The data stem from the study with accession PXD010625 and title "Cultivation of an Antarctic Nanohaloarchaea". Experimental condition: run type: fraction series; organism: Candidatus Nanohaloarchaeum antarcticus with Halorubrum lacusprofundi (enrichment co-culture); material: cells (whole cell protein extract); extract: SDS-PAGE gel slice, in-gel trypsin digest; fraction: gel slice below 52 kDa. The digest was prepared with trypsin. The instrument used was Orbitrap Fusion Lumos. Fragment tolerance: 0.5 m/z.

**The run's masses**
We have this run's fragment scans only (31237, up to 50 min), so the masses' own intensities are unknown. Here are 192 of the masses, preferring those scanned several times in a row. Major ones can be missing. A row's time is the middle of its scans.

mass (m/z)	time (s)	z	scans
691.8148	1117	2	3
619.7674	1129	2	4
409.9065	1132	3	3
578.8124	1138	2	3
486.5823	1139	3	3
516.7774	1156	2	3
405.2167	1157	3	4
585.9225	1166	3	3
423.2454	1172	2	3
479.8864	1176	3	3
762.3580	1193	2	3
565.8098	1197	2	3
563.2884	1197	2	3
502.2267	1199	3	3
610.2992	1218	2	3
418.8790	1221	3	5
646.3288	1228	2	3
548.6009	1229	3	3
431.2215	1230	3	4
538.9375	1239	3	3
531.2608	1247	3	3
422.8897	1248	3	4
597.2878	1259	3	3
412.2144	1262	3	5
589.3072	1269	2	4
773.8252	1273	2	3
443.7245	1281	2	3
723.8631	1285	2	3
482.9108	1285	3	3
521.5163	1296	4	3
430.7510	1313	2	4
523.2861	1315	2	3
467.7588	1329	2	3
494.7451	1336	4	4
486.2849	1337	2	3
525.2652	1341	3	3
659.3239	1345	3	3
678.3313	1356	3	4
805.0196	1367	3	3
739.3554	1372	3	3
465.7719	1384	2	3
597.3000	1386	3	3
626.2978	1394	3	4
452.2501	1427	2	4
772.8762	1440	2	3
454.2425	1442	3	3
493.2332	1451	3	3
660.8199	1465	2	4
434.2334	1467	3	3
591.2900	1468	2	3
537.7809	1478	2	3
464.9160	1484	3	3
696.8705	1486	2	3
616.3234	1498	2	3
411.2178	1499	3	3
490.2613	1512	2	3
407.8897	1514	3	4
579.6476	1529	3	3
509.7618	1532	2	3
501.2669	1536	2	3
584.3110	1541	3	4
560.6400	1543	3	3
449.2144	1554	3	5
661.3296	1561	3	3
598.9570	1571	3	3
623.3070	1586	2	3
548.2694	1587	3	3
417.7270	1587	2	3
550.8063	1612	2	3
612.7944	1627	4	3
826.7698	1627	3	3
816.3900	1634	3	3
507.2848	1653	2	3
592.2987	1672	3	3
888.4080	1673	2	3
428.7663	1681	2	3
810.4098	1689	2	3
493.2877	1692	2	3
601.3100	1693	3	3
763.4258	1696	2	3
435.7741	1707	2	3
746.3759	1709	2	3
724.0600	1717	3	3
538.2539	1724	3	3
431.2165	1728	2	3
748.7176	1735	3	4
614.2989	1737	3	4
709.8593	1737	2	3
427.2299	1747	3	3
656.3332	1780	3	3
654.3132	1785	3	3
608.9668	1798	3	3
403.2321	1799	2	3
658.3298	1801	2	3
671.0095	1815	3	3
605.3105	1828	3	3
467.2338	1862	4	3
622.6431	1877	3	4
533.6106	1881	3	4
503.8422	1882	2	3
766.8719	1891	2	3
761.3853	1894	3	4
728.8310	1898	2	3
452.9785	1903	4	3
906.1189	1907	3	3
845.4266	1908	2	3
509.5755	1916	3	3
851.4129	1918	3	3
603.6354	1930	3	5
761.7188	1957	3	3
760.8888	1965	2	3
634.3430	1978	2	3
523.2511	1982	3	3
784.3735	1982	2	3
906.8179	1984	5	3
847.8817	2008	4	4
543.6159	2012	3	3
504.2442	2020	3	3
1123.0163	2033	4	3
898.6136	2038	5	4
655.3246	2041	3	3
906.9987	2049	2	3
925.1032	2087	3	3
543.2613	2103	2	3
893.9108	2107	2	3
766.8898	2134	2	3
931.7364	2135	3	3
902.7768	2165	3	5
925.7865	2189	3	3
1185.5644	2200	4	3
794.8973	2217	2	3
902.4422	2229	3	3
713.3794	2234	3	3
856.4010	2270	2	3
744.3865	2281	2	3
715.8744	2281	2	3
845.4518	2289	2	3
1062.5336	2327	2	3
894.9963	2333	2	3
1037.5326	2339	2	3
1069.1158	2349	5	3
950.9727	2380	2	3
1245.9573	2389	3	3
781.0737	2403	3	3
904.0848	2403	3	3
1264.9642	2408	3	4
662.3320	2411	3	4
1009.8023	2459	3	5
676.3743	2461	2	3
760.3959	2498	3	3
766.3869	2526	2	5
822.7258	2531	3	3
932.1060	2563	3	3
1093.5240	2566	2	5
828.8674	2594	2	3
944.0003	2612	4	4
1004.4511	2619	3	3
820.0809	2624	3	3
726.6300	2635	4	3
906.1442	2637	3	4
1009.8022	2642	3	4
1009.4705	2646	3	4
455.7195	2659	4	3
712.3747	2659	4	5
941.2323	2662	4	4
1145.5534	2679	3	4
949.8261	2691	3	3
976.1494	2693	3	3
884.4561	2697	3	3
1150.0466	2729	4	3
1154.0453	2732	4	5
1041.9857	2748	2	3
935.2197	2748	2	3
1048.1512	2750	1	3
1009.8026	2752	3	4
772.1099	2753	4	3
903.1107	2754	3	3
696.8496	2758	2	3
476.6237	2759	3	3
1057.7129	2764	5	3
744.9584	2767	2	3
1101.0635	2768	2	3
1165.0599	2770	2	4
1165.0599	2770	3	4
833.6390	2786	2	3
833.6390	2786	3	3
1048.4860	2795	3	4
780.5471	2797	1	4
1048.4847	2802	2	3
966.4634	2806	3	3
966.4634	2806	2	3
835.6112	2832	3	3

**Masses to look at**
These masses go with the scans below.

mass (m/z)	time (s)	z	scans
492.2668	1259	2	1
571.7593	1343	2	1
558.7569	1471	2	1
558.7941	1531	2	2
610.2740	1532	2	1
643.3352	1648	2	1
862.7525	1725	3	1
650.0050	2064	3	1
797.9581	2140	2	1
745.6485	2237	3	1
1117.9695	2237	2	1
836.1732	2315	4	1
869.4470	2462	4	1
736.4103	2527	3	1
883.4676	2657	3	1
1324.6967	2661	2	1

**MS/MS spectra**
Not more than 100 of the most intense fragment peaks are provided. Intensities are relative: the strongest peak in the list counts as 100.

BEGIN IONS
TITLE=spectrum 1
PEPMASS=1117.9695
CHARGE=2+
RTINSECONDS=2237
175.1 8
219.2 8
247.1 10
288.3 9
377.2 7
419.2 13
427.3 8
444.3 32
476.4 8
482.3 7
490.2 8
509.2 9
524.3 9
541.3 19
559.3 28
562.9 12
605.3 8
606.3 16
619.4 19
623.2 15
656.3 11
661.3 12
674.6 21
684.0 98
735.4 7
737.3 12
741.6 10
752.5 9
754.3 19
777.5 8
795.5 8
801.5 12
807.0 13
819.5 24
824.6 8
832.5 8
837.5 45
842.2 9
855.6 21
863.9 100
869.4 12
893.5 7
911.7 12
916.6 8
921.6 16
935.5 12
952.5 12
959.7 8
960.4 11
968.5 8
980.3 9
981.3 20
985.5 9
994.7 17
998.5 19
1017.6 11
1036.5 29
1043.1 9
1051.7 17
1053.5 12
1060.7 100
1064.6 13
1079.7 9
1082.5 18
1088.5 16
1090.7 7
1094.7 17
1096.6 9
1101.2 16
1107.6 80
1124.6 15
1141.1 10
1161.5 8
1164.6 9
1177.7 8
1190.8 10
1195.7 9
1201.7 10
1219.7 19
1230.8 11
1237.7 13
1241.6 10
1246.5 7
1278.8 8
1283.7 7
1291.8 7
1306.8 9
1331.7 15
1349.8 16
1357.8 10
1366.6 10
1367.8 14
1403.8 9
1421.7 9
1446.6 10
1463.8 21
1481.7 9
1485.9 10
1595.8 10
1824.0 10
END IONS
Candidate sequences: {"DMFDNMDEIATDYDDRIR": "99%"}
Annotation:
1060.7 y17^2
863.9 y14^2
684.0 y11^2
1107.6 y9-NH3
837.5 y6
444.3 y3
1036.5 y8-NH3
559.3 y4
819.5 y6-H2O
981.3 b8-NH3
754.3 b6
619.4 y10^2
998.5 b8
1219.7 y10-H2O
606.3 b5-NH3
921.6 y15^2
623.2 b5
1124.6 y9
1237.7 y10
807.0 y13^2
1053.5 y8
869.4 b7
562.9 y9^2
935.5 y7-NH3
952.5 y7
737.3 b6-NH3
247.1 b2
1595.8 y13-NH3
741.6 y12^2
1481.7 y12
288.3 y2
509.2 b4
980.3 b8-H2O
605.3 b5-H2O
175.1 y1
219.2 a2
427.3 y3-NH3
377.2 b3-NH3
1283.7 b11

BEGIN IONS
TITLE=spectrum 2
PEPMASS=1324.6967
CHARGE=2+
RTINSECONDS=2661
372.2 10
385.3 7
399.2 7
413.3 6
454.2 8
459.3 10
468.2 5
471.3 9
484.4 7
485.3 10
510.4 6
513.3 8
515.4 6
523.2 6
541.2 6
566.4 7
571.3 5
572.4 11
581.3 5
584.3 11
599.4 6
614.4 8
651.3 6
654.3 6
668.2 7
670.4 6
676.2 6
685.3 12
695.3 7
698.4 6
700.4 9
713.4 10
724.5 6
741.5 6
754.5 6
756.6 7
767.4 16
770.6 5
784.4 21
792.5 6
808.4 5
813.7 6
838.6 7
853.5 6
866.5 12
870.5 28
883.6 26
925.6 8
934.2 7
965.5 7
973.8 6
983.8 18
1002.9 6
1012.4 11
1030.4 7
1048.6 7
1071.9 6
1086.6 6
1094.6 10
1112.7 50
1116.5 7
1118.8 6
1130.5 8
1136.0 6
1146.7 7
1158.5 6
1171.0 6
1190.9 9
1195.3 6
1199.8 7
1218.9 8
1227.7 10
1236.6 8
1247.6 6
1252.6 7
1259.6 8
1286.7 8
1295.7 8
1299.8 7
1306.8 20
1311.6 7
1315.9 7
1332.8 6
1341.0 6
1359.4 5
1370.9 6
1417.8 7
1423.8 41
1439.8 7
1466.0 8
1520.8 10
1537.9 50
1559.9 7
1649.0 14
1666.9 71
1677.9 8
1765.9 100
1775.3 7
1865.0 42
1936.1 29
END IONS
Candidate sequences: {"VNADAIEAVVENVPDEIGLQLGGGIR": "98%"}
Annotation:
1765.9 y17
1666.9 y16
1112.7 y11
1537.9 y15
1865.0 y18
1423.8 y14
1936.1 y19
870.5 y9
883.6 b9
784.4 b8
1306.8 y13-H2O or b13-H2O
983.8 y10
767.4 b8-NH3
866.5 b9-NH3
685.3 a7
584.3 b6
572.4 y6
1227.7 y12
1094.6 b11-NH3
1520.8 y15-NH3
372.2 a4
713.4 b7
459.3 y5
471.3 b5
700.4 y7
454.2 b5-NH3
1315.9 precursor-H2O^2
566.4 b6-H2O
965.5 b10-NH3
695.3 b7-H2O
385.3 y4-NH3
853.5 y9-NH3

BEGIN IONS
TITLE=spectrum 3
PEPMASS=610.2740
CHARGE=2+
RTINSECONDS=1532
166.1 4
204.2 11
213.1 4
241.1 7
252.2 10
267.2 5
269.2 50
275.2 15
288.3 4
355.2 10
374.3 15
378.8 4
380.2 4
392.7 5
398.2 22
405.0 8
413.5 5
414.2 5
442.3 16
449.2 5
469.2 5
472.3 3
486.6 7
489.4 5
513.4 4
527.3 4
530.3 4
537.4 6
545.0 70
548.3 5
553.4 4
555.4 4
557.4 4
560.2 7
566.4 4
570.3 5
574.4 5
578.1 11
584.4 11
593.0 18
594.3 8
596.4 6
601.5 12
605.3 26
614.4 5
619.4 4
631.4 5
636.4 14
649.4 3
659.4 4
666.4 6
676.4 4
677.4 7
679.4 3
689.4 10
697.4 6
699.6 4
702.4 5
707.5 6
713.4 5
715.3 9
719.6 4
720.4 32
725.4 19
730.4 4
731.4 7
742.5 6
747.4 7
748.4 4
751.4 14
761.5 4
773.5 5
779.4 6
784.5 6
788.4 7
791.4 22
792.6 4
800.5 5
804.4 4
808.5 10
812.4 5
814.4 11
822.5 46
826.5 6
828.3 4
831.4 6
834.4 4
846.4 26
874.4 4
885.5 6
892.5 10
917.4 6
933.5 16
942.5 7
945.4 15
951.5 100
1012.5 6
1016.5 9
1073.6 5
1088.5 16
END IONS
Candidate sequences: {"MHEADFDVAGK": "99%"}
Annotation:
951.5 y9
545.0 y10^2
269.2 b2
822.5 y8
846.4 b7
398.2 b3
933.5 y9-H2O
1088.5 y10
275.2 y3
945.4 b8
374.3 y4
751.4 y7
636.4 y6
601.5 precursor-H2O^2
584.4 b5
204.2 y2
1016.5 b9
241.1 a2
731.4 b6
917.4 a8
1073.6 b10
489.4 y5
713.4 b6-H2O
469.2 b4
828.3 b7-H2O
619.4 y6-NH3
804.4 y8-H2O
380.2 b3-H2O
472.3 y5-NH3

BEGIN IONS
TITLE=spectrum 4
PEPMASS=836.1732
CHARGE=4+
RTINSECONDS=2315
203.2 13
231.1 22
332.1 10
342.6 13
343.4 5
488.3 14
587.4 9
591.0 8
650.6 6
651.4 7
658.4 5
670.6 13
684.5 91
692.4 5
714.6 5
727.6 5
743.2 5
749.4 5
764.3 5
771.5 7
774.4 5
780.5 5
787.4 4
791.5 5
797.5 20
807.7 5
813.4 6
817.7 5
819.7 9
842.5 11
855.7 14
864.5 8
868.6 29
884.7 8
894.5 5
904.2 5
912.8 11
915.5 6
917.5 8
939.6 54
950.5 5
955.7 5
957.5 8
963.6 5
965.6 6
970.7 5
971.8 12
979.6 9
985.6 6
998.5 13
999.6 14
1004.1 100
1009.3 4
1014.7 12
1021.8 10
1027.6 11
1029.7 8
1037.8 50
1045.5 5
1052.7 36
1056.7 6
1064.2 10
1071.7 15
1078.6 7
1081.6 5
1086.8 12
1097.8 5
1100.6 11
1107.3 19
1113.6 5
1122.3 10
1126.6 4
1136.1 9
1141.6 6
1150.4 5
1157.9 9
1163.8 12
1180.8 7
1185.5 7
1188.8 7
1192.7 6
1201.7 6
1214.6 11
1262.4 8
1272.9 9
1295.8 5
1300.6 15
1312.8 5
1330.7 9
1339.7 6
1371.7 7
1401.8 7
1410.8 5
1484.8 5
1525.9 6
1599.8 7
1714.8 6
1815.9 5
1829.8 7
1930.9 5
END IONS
Candidate sequences: {"TETPYARPEGIDWDALDDDKLAAIPVLAER at M+1": "99%"}
Annotation:
1004.1 y27^3
684.5 y6
939.6 y9
1037.8 y28^3
1052.7 y10
868.6 y8
231.1 b2
797.5 y7
488.3 y4
855.7 y16^2
203.2 a2
1163.8 y11-NH3
971.8 y26^3
1014.7 b18-H2O^2
1027.6 b9-H2O
912.8 y17^2 or b25-H2O^3
332.1 b3
587.4 y5
1330.7 b12 or y24-H2O^2
1272.9 b23^2
1136.1 b20-H2O^2
591.0 y11^2
1180.8 y11
1525.9 y14
1339.7 y24^2
1201.7 b21^2
1192.7 b21-H2O^2
1045.5 b9
1410.8 y13
1295.8 y12
1815.9 b16
791.5 a7
1930.9 b17
780.5 y7-NH3

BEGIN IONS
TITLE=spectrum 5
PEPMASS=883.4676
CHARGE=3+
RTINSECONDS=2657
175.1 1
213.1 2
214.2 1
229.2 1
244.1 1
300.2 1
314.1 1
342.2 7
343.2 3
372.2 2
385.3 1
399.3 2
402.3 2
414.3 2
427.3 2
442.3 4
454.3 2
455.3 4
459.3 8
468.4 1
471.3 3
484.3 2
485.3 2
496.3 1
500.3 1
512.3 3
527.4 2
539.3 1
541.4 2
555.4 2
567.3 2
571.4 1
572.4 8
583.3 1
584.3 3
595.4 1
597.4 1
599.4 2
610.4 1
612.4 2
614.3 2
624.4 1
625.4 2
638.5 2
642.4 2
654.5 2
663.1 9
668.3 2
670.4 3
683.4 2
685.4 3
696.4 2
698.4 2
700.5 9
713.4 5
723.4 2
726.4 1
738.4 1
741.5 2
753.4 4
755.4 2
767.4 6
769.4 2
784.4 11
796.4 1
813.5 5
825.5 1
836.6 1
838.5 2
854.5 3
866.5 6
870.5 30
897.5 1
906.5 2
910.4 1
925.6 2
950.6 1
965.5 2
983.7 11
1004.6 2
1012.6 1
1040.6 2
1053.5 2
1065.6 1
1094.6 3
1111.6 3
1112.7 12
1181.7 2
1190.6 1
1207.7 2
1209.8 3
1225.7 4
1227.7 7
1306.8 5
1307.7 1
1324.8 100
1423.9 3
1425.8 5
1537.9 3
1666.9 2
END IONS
Same neutral mass as scan 2, at another charge and at about the same time. The peaks in common include scan 2's y7, y9, y10, y11, y12, y14, y15 and y16.
Candidate sequences: {"VNADAIEAVVENVPDEIGLQLGGGIR": "99%"}
Annotation:
1324.8 y13 or b13
870.5 y9
1112.7 y11
983.7 y10
784.4 b8
663.1 y13^2 or b13^2
700.5 y7
459.3 y5
572.4 y6
1227.7 y12
866.5 b9-NH3
767.4 b8-NH3
813.5 y8
713.4 b7
1225.7 b12
584.3 b6
1537.9 y15
1423.9 y14
685.4 a7
1111.6 b11
471.3 b5
696.4 b7-NH3
372.2 a4
567.3 b6-NH3
402.3 y4
1666.9 y16

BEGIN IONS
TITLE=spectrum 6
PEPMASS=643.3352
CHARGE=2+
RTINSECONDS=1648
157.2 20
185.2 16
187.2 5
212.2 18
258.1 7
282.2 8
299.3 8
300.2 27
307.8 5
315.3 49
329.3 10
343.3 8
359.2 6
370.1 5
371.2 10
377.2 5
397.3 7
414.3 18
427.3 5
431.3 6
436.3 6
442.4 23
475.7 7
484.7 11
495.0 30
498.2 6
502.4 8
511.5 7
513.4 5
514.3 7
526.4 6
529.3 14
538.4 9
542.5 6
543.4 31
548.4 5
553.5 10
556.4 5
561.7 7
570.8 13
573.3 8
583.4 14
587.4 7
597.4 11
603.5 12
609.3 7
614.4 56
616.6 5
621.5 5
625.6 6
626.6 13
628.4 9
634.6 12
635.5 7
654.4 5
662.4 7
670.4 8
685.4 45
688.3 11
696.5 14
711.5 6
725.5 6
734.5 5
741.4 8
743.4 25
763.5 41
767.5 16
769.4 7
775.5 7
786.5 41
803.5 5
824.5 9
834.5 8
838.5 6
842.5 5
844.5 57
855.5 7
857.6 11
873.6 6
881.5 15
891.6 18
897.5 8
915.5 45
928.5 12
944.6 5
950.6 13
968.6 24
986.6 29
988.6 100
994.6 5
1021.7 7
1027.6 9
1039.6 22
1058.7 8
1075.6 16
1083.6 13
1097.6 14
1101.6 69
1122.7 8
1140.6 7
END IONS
Candidate sequences: {"ALDAATDVDVPAK": "99%"}
Annotation:
1101.6 y11
844.5 y8
315.3 y3
915.5 y9
543.4 b6
986.6 y10
300.2 b3
743.4 y7
442.4 b5
157.2 a2
414.3 y4 or a5
185.2 b2
529.3 y5
1083.6 y11-H2O
634.6 precursor-H2O^2
371.2 b4
628.4 y6
343.3 a4
282.2 b3-H2O
897.5 y9-H2O
397.3 y4-NH3
725.5 y7-H2O

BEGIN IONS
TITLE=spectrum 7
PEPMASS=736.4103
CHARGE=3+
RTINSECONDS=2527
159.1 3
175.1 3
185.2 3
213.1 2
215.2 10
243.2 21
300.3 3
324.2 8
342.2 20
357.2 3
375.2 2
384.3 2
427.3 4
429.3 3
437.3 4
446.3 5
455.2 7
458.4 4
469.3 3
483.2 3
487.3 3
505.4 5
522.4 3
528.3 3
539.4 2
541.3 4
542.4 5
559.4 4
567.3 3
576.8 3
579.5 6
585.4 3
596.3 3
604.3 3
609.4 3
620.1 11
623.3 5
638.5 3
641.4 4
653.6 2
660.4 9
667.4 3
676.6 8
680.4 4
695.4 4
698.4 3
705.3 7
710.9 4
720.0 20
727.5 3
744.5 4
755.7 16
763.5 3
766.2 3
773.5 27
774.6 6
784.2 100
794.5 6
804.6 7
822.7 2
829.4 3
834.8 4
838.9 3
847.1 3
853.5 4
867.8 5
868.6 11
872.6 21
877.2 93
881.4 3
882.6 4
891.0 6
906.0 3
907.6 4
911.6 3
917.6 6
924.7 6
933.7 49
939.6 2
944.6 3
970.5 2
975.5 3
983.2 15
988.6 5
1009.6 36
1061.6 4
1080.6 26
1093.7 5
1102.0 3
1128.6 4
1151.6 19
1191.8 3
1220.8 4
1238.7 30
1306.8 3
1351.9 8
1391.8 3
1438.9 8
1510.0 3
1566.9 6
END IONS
Candidate sequences: {"ELVLWGASLSAAHVLTLAAER": "99%"}
Annotation:
784.2 y16^2
877.2 y17^2
933.7 y18^2
1009.6 y9
1238.7 y12
773.5 y7
1080.6 y10
872.6 y8
243.2 b2
720.0 y14^2
342.2 b3
1151.6 y11
755.7 y15^2
983.2 y19^2
620.1 y12^2
215.2 a2
660.4 y6
324.2 b3-H2O
1438.9 y14
1351.9 y13
676.6 y13^2
455.2 b4
1566.9 y16
623.3 b5-H2O
446.3 y4
542.4 y5-NH3
559.4 y5
680.4 b6-H2O
641.4 b5
159.1 Imm-W
357.2 y3-H2O
698.4 b6
175.1 y1
1510.0 y15
375.2 y3

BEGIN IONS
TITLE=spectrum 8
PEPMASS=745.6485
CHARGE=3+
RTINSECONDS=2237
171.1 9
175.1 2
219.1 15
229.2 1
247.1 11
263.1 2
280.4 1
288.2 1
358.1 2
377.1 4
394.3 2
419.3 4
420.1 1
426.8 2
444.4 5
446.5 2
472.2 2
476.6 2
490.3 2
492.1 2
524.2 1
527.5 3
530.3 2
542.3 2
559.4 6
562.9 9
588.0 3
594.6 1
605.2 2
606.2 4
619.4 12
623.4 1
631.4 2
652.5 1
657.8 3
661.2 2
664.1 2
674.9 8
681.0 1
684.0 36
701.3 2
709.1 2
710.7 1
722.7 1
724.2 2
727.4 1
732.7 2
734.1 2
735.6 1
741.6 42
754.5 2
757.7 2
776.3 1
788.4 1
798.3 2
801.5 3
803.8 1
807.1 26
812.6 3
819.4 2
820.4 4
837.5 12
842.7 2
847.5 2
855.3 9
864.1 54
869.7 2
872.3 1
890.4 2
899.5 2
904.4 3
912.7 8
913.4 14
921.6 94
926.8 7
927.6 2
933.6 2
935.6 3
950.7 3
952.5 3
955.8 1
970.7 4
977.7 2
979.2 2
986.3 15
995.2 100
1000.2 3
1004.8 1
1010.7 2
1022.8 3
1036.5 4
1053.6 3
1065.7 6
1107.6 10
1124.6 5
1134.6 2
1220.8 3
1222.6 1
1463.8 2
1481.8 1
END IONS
Same neutral mass as scan 1, in a different charge state and at about the same time. Recurring here: scan 1's y9, y9^2, y10^2, y11^2, y12^2, y13^2, y14^2 and y15^2.
Candidate sequences: {"DMFDNMDEIATDYDDRIR": "99%"}
Annotation:
995.2 y16^2
921.6 y15^2
864.1 y14^2
741.6 y12^2
684.0 y11^2
807.1 y13^2
986.3 y16-H2O^2
219.1 a2
837.5 y6
619.4 y10^2
247.1 b2
1107.6 y9-NH3
562.9 y9^2
855.3 y14-H2O^2 or y14-NH3^2
674.9 y11-H2O^2
559.4 y4
444.4 y3
1124.6 y9
820.4 y6-NH3
419.3 y6^2
606.2 b5-NH3
1036.5 y8-NH3
935.6 y7-NH3
527.5 y8^2
1053.6 y8
952.5 y7
394.3 b3
175.1 y1
819.4 y6-H2O

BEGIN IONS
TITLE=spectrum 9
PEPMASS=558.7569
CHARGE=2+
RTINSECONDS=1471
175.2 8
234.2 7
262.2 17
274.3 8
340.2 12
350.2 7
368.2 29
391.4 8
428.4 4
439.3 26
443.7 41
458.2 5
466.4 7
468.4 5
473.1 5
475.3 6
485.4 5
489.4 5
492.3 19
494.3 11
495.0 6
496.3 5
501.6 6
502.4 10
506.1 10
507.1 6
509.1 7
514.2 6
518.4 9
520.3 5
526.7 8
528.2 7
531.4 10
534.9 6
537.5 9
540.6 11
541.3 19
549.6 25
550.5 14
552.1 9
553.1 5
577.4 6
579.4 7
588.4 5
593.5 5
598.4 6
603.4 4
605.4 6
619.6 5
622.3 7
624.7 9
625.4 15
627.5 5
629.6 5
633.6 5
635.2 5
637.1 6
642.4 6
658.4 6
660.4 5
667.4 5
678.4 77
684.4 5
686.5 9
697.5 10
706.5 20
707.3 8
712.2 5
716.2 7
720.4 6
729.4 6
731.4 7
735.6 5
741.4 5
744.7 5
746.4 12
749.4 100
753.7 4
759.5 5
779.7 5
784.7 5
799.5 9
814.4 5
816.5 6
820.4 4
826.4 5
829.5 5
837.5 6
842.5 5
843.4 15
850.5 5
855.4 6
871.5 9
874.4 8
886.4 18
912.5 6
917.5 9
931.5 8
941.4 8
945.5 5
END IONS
Candidate sequences: {"[Acetyl]-STHAWTESR": "99%"}
Annotation:
749.4 y6
678.4 y5
443.7 y7^2
368.2 b3
439.3 b4
492.3 y4
886.4 y7
262.2 y2
625.4 b5
340.2 a3
494.3 y8^2
175.2 y1
391.4 y3
350.2 b3-H2O
731.4 y6-H2O
837.5 b7-H2O
475.3 y4-NH3
855.4 b7
660.4 y5-H2O

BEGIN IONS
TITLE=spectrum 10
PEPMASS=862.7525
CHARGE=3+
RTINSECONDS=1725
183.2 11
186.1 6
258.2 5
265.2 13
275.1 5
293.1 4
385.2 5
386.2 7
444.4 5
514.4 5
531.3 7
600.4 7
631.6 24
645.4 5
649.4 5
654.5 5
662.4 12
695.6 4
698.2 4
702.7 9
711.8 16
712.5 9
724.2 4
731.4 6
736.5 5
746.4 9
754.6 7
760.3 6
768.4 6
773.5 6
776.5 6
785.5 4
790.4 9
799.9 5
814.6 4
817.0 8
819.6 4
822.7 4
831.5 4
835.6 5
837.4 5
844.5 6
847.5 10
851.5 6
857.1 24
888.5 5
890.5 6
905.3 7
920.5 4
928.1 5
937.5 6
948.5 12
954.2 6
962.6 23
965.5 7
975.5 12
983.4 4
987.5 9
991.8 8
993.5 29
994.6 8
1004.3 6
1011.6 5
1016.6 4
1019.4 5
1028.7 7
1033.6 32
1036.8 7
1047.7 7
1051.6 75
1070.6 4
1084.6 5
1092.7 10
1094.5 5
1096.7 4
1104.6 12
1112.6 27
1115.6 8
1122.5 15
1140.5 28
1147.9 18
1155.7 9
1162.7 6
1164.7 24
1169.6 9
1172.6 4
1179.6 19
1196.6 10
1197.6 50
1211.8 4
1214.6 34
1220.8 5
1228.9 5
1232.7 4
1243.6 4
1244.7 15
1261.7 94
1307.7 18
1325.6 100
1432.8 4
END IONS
Candidate sequences: {"EYATDREQFGKPIGGFQMQQQK": "99%"}
Annotation:
1325.6 b11
1261.7 y11
1051.6 y9
1197.6 b10
1033.6 y9-H2O
993.5 b8
1140.5 b9
857.1 precursor-H2O^3
631.6 y11^2
1164.7 y10
1179.6 b10-H2O
1307.7 b11-H2O
1147.9 y20^2 or b20-H2O^2
711.8 b12^2
1244.7 y11-NH3
1122.5 b9-H2O
265.2 a2
662.4 y5
975.5 b8-H2O
847.5 b7-H2O
1092.7 b19^2
790.4 y6
1169.6 a10
1028.7 b18^2
531.3 y4
386.2 y3-NH3
965.5 a8
768.4 b13^2
1004.3 y17^2
937.5 y7
736.5 b6
258.2 y2-NH3
385.2 y3-H2O
293.1 b2
920.5 y7-NH3
695.6 y12^2

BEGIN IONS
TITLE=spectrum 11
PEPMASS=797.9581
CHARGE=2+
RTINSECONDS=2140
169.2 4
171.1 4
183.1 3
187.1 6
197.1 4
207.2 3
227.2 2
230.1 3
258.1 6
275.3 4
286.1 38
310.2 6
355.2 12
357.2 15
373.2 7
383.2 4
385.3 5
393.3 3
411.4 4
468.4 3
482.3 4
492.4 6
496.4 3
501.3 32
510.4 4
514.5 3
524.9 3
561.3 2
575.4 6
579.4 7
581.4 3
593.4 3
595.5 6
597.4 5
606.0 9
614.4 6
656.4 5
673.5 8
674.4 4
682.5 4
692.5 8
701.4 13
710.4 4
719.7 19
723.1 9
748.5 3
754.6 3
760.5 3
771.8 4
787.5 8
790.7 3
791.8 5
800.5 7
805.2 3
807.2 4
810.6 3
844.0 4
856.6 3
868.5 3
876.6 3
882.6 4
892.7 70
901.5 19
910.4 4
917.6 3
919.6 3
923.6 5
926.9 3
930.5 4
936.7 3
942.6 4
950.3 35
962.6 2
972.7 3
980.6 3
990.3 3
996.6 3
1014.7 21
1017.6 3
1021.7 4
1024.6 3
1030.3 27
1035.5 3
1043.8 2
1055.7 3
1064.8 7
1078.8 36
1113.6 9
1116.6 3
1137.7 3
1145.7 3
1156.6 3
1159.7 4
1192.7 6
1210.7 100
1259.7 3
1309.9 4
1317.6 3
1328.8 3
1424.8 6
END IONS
Candidate sequences: {"VADVPVLTVSLPEKQ": "99%"}
Annotation:
1210.7 y11
286.1 b3
501.3 y4
1014.7 y9
901.5 y8
357.2 a4
701.4 y6
1113.6 y10
606.0 y11^2
800.5 y7
1192.7 y11-H2O
614.4 y5
1424.8 y13
385.3 b4
482.3 b5
171.1 b2
275.3 y2
581.4 b6
876.6 b9-H2O
996.6 y9-H2O
748.5 y14^2

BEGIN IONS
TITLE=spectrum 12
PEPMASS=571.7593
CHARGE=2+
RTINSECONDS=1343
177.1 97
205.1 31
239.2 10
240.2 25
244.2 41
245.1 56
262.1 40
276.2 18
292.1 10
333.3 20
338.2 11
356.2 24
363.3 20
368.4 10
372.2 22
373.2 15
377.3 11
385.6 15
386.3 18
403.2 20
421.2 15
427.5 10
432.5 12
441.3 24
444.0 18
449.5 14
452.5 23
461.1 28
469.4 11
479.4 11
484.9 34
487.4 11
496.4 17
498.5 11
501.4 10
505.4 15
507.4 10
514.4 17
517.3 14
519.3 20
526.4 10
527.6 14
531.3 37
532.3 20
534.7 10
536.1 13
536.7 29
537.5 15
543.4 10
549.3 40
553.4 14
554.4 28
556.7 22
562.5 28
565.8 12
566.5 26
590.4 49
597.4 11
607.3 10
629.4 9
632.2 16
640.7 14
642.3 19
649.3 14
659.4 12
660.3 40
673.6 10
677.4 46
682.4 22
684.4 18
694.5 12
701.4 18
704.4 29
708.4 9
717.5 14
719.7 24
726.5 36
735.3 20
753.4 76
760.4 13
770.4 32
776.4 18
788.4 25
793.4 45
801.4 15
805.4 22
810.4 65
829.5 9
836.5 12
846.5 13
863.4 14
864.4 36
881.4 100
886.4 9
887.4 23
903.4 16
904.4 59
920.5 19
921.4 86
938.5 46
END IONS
Candidate sequences: {"GFQKEYQQD": "99%"}
Annotation:
881.4 b7
177.1 a2
753.4 b6
810.4 y6
590.4 b5
938.5 y7
262.1 y2
864.4 b7-NH3
205.1 b2
372.2 y3-H2O
735.3 b6-H2O
920.5 y7-H2O
863.4 b7-H2O

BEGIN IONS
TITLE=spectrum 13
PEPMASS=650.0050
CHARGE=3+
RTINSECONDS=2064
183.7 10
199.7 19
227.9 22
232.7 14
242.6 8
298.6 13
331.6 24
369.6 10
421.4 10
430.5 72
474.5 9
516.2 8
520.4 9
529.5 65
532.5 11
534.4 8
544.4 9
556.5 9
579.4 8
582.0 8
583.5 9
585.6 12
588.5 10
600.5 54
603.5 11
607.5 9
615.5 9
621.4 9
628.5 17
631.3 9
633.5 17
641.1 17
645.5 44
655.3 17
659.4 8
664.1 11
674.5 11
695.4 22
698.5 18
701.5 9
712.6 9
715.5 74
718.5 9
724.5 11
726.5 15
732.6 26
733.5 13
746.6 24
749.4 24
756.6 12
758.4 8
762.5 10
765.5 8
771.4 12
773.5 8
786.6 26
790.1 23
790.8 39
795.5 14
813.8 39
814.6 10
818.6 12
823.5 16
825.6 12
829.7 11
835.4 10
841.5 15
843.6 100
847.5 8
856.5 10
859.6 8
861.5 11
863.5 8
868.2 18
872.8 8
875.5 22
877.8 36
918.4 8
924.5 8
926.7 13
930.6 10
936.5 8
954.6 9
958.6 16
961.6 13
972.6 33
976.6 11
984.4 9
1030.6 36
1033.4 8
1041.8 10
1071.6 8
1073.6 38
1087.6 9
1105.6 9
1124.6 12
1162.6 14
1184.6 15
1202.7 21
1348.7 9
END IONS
Candidate sequences: {"LLAAYDVETEGADAVVVGR": "99%"}
Annotation:
843.6 y9
715.5 y7
430.5 y4
529.5 y5
600.5 y6
790.8 y15^2
1073.6 y11
972.6 y10
786.6 y8
746.6 b7
875.5 b8
1202.7 y12
698.5 y7-NH3
1162.6 b11
532.5 b5
861.5 y17^2
976.6 b9
1105.6 b10
1348.7 b13
582.0 b11^2
847.5 a8
918.4 y18^2

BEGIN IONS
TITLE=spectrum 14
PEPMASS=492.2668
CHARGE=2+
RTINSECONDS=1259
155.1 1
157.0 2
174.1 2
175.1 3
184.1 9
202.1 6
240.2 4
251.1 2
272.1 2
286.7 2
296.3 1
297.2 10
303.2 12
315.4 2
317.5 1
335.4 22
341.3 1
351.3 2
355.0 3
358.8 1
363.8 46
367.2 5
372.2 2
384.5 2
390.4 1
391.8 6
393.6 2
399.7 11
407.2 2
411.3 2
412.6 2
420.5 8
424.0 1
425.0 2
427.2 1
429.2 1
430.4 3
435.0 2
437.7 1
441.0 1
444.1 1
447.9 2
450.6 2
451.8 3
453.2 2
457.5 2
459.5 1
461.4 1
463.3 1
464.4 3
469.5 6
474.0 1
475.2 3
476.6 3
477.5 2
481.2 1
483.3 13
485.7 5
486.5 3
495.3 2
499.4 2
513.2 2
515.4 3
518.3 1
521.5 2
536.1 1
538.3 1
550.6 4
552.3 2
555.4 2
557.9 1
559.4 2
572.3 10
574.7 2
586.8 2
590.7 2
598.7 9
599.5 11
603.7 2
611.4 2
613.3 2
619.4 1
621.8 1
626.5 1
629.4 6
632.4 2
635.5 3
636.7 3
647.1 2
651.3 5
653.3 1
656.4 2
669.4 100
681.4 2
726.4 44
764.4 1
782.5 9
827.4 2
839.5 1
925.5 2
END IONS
Candidate sequences: {"[Carbamidomethyl]-GSLPGPDKR": "70%"}
Annotation:
669.4 y6
335.4 y6^2
483.3 precursor-H2O^2
303.2 y2
297.2 b3-H2O
572.3 y5
184.1 b2-H2O
782.5 y7
391.8 y7^2
202.1 b2
651.3 y6-H2O
175.1 y1
515.4 y4
555.4 y5-NH3
681.4 b7
286.7 y5^2

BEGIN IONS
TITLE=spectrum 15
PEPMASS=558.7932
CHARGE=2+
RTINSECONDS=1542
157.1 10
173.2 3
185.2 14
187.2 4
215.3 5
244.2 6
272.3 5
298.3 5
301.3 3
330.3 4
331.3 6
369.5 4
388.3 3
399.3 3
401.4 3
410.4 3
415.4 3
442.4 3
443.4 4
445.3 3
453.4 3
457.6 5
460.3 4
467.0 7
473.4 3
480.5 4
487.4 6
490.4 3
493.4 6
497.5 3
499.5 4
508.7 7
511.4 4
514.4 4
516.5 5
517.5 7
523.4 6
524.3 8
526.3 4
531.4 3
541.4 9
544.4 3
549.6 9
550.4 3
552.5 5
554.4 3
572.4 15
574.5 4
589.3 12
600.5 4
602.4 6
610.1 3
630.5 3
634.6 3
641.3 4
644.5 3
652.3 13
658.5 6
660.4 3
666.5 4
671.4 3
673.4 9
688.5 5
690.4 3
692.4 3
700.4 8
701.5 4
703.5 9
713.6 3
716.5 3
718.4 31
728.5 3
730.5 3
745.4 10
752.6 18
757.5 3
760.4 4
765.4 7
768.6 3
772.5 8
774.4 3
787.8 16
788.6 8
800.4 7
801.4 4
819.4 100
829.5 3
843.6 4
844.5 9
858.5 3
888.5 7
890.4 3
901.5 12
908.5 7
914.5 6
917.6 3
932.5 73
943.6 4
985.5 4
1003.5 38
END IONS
Candidate sequences: {"LAITEEESPK": "99%"}
Annotation:
819.4 y7
932.5 y8
1003.5 y9
718.4 y6
572.4 y5-NH3
185.2 b2
589.3 y5
157.1 a2
549.6 precursor-H2O^2
700.4 y6-H2O
331.3 y3
244.2 y2
914.5 y8-H2O
298.3 b3
460.3 y4
985.5 y9-H2O
701.5 y6-H2O+i
399.3 b4

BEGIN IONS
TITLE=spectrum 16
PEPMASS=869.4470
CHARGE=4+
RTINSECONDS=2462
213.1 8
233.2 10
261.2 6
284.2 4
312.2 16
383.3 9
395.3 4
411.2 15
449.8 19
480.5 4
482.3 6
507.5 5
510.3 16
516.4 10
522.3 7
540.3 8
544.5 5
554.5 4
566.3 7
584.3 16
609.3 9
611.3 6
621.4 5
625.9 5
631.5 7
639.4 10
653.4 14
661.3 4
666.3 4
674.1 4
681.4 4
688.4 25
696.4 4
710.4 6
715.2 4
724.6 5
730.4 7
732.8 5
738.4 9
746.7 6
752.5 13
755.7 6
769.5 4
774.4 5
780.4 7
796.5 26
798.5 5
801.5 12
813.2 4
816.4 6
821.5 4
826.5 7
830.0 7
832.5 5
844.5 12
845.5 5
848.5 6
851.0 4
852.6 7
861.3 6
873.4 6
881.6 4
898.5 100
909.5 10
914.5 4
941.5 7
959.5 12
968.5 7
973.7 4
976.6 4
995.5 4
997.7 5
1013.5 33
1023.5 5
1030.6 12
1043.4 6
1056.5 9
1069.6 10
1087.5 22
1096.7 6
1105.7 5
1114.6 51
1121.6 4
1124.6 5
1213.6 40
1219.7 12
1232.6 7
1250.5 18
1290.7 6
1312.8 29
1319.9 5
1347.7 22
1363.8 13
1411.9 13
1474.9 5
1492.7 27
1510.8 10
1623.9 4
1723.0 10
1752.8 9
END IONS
Candidate sequences: {"FIPGTLTNPDYAGYIEPDVVVVTDPIGDAQAVK": "99%"}
Annotation:
898.5 y9
1114.6 y11
1213.6 y12
1013.5 y10
1312.8 y13
1492.7 b14-H2O
688.4 y7
1347.7 b13
449.8 y9^2
1411.9 y14
801.5 y8
1219.7 b11
844.5 b8
233.2 a2
1723.0 y17
1510.8 b14
516.4 y5
1056.5 b10
1752.8 b16
826.5 b8-H2O
631.5 y6
941.5 b9
730.4 b7
611.3 b6-H2O
1290.7 b12
261.2 b2
845.5 b8+i
1023.5 b19-H2O^2
995.5 y10-H2O
881.6 y9-NH3
1623.9 b15

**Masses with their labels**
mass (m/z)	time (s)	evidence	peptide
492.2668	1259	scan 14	[Carbamidomethyl]-GSLPGPDKR (uncertain)
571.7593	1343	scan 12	GFQKEYQQD
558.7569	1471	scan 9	[Acetyl]-STHAWTESR
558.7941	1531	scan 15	LAITEEESPK
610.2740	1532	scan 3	MHEADFDVAGK
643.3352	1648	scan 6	ALDAATDVDVPAK
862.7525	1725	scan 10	EYATDREQFGKPIGGFQMQQQK
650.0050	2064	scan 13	LLAAYDVETEGADAVVVGR
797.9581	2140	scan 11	VADVPVLTVSLPEKQ
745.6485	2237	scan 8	DMFDNMDEIATDYDDRIR
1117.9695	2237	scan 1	DMFDNMDEIATDYDDRIR
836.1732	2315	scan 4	TETPYARPEGIDWDALDDDKLAAIPVLAER at M+1
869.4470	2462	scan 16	FIPGTLTNPDYAGYIEPDVVVVTDPIGDAQAVK
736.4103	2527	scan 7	ELVLWGASLSAAHVLTLAAER
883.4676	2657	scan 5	VNADAIEAVVENVPDEIGLQLGGGIR
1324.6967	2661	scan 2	VNADAIEAVVENVPDEIGLQLGGGIR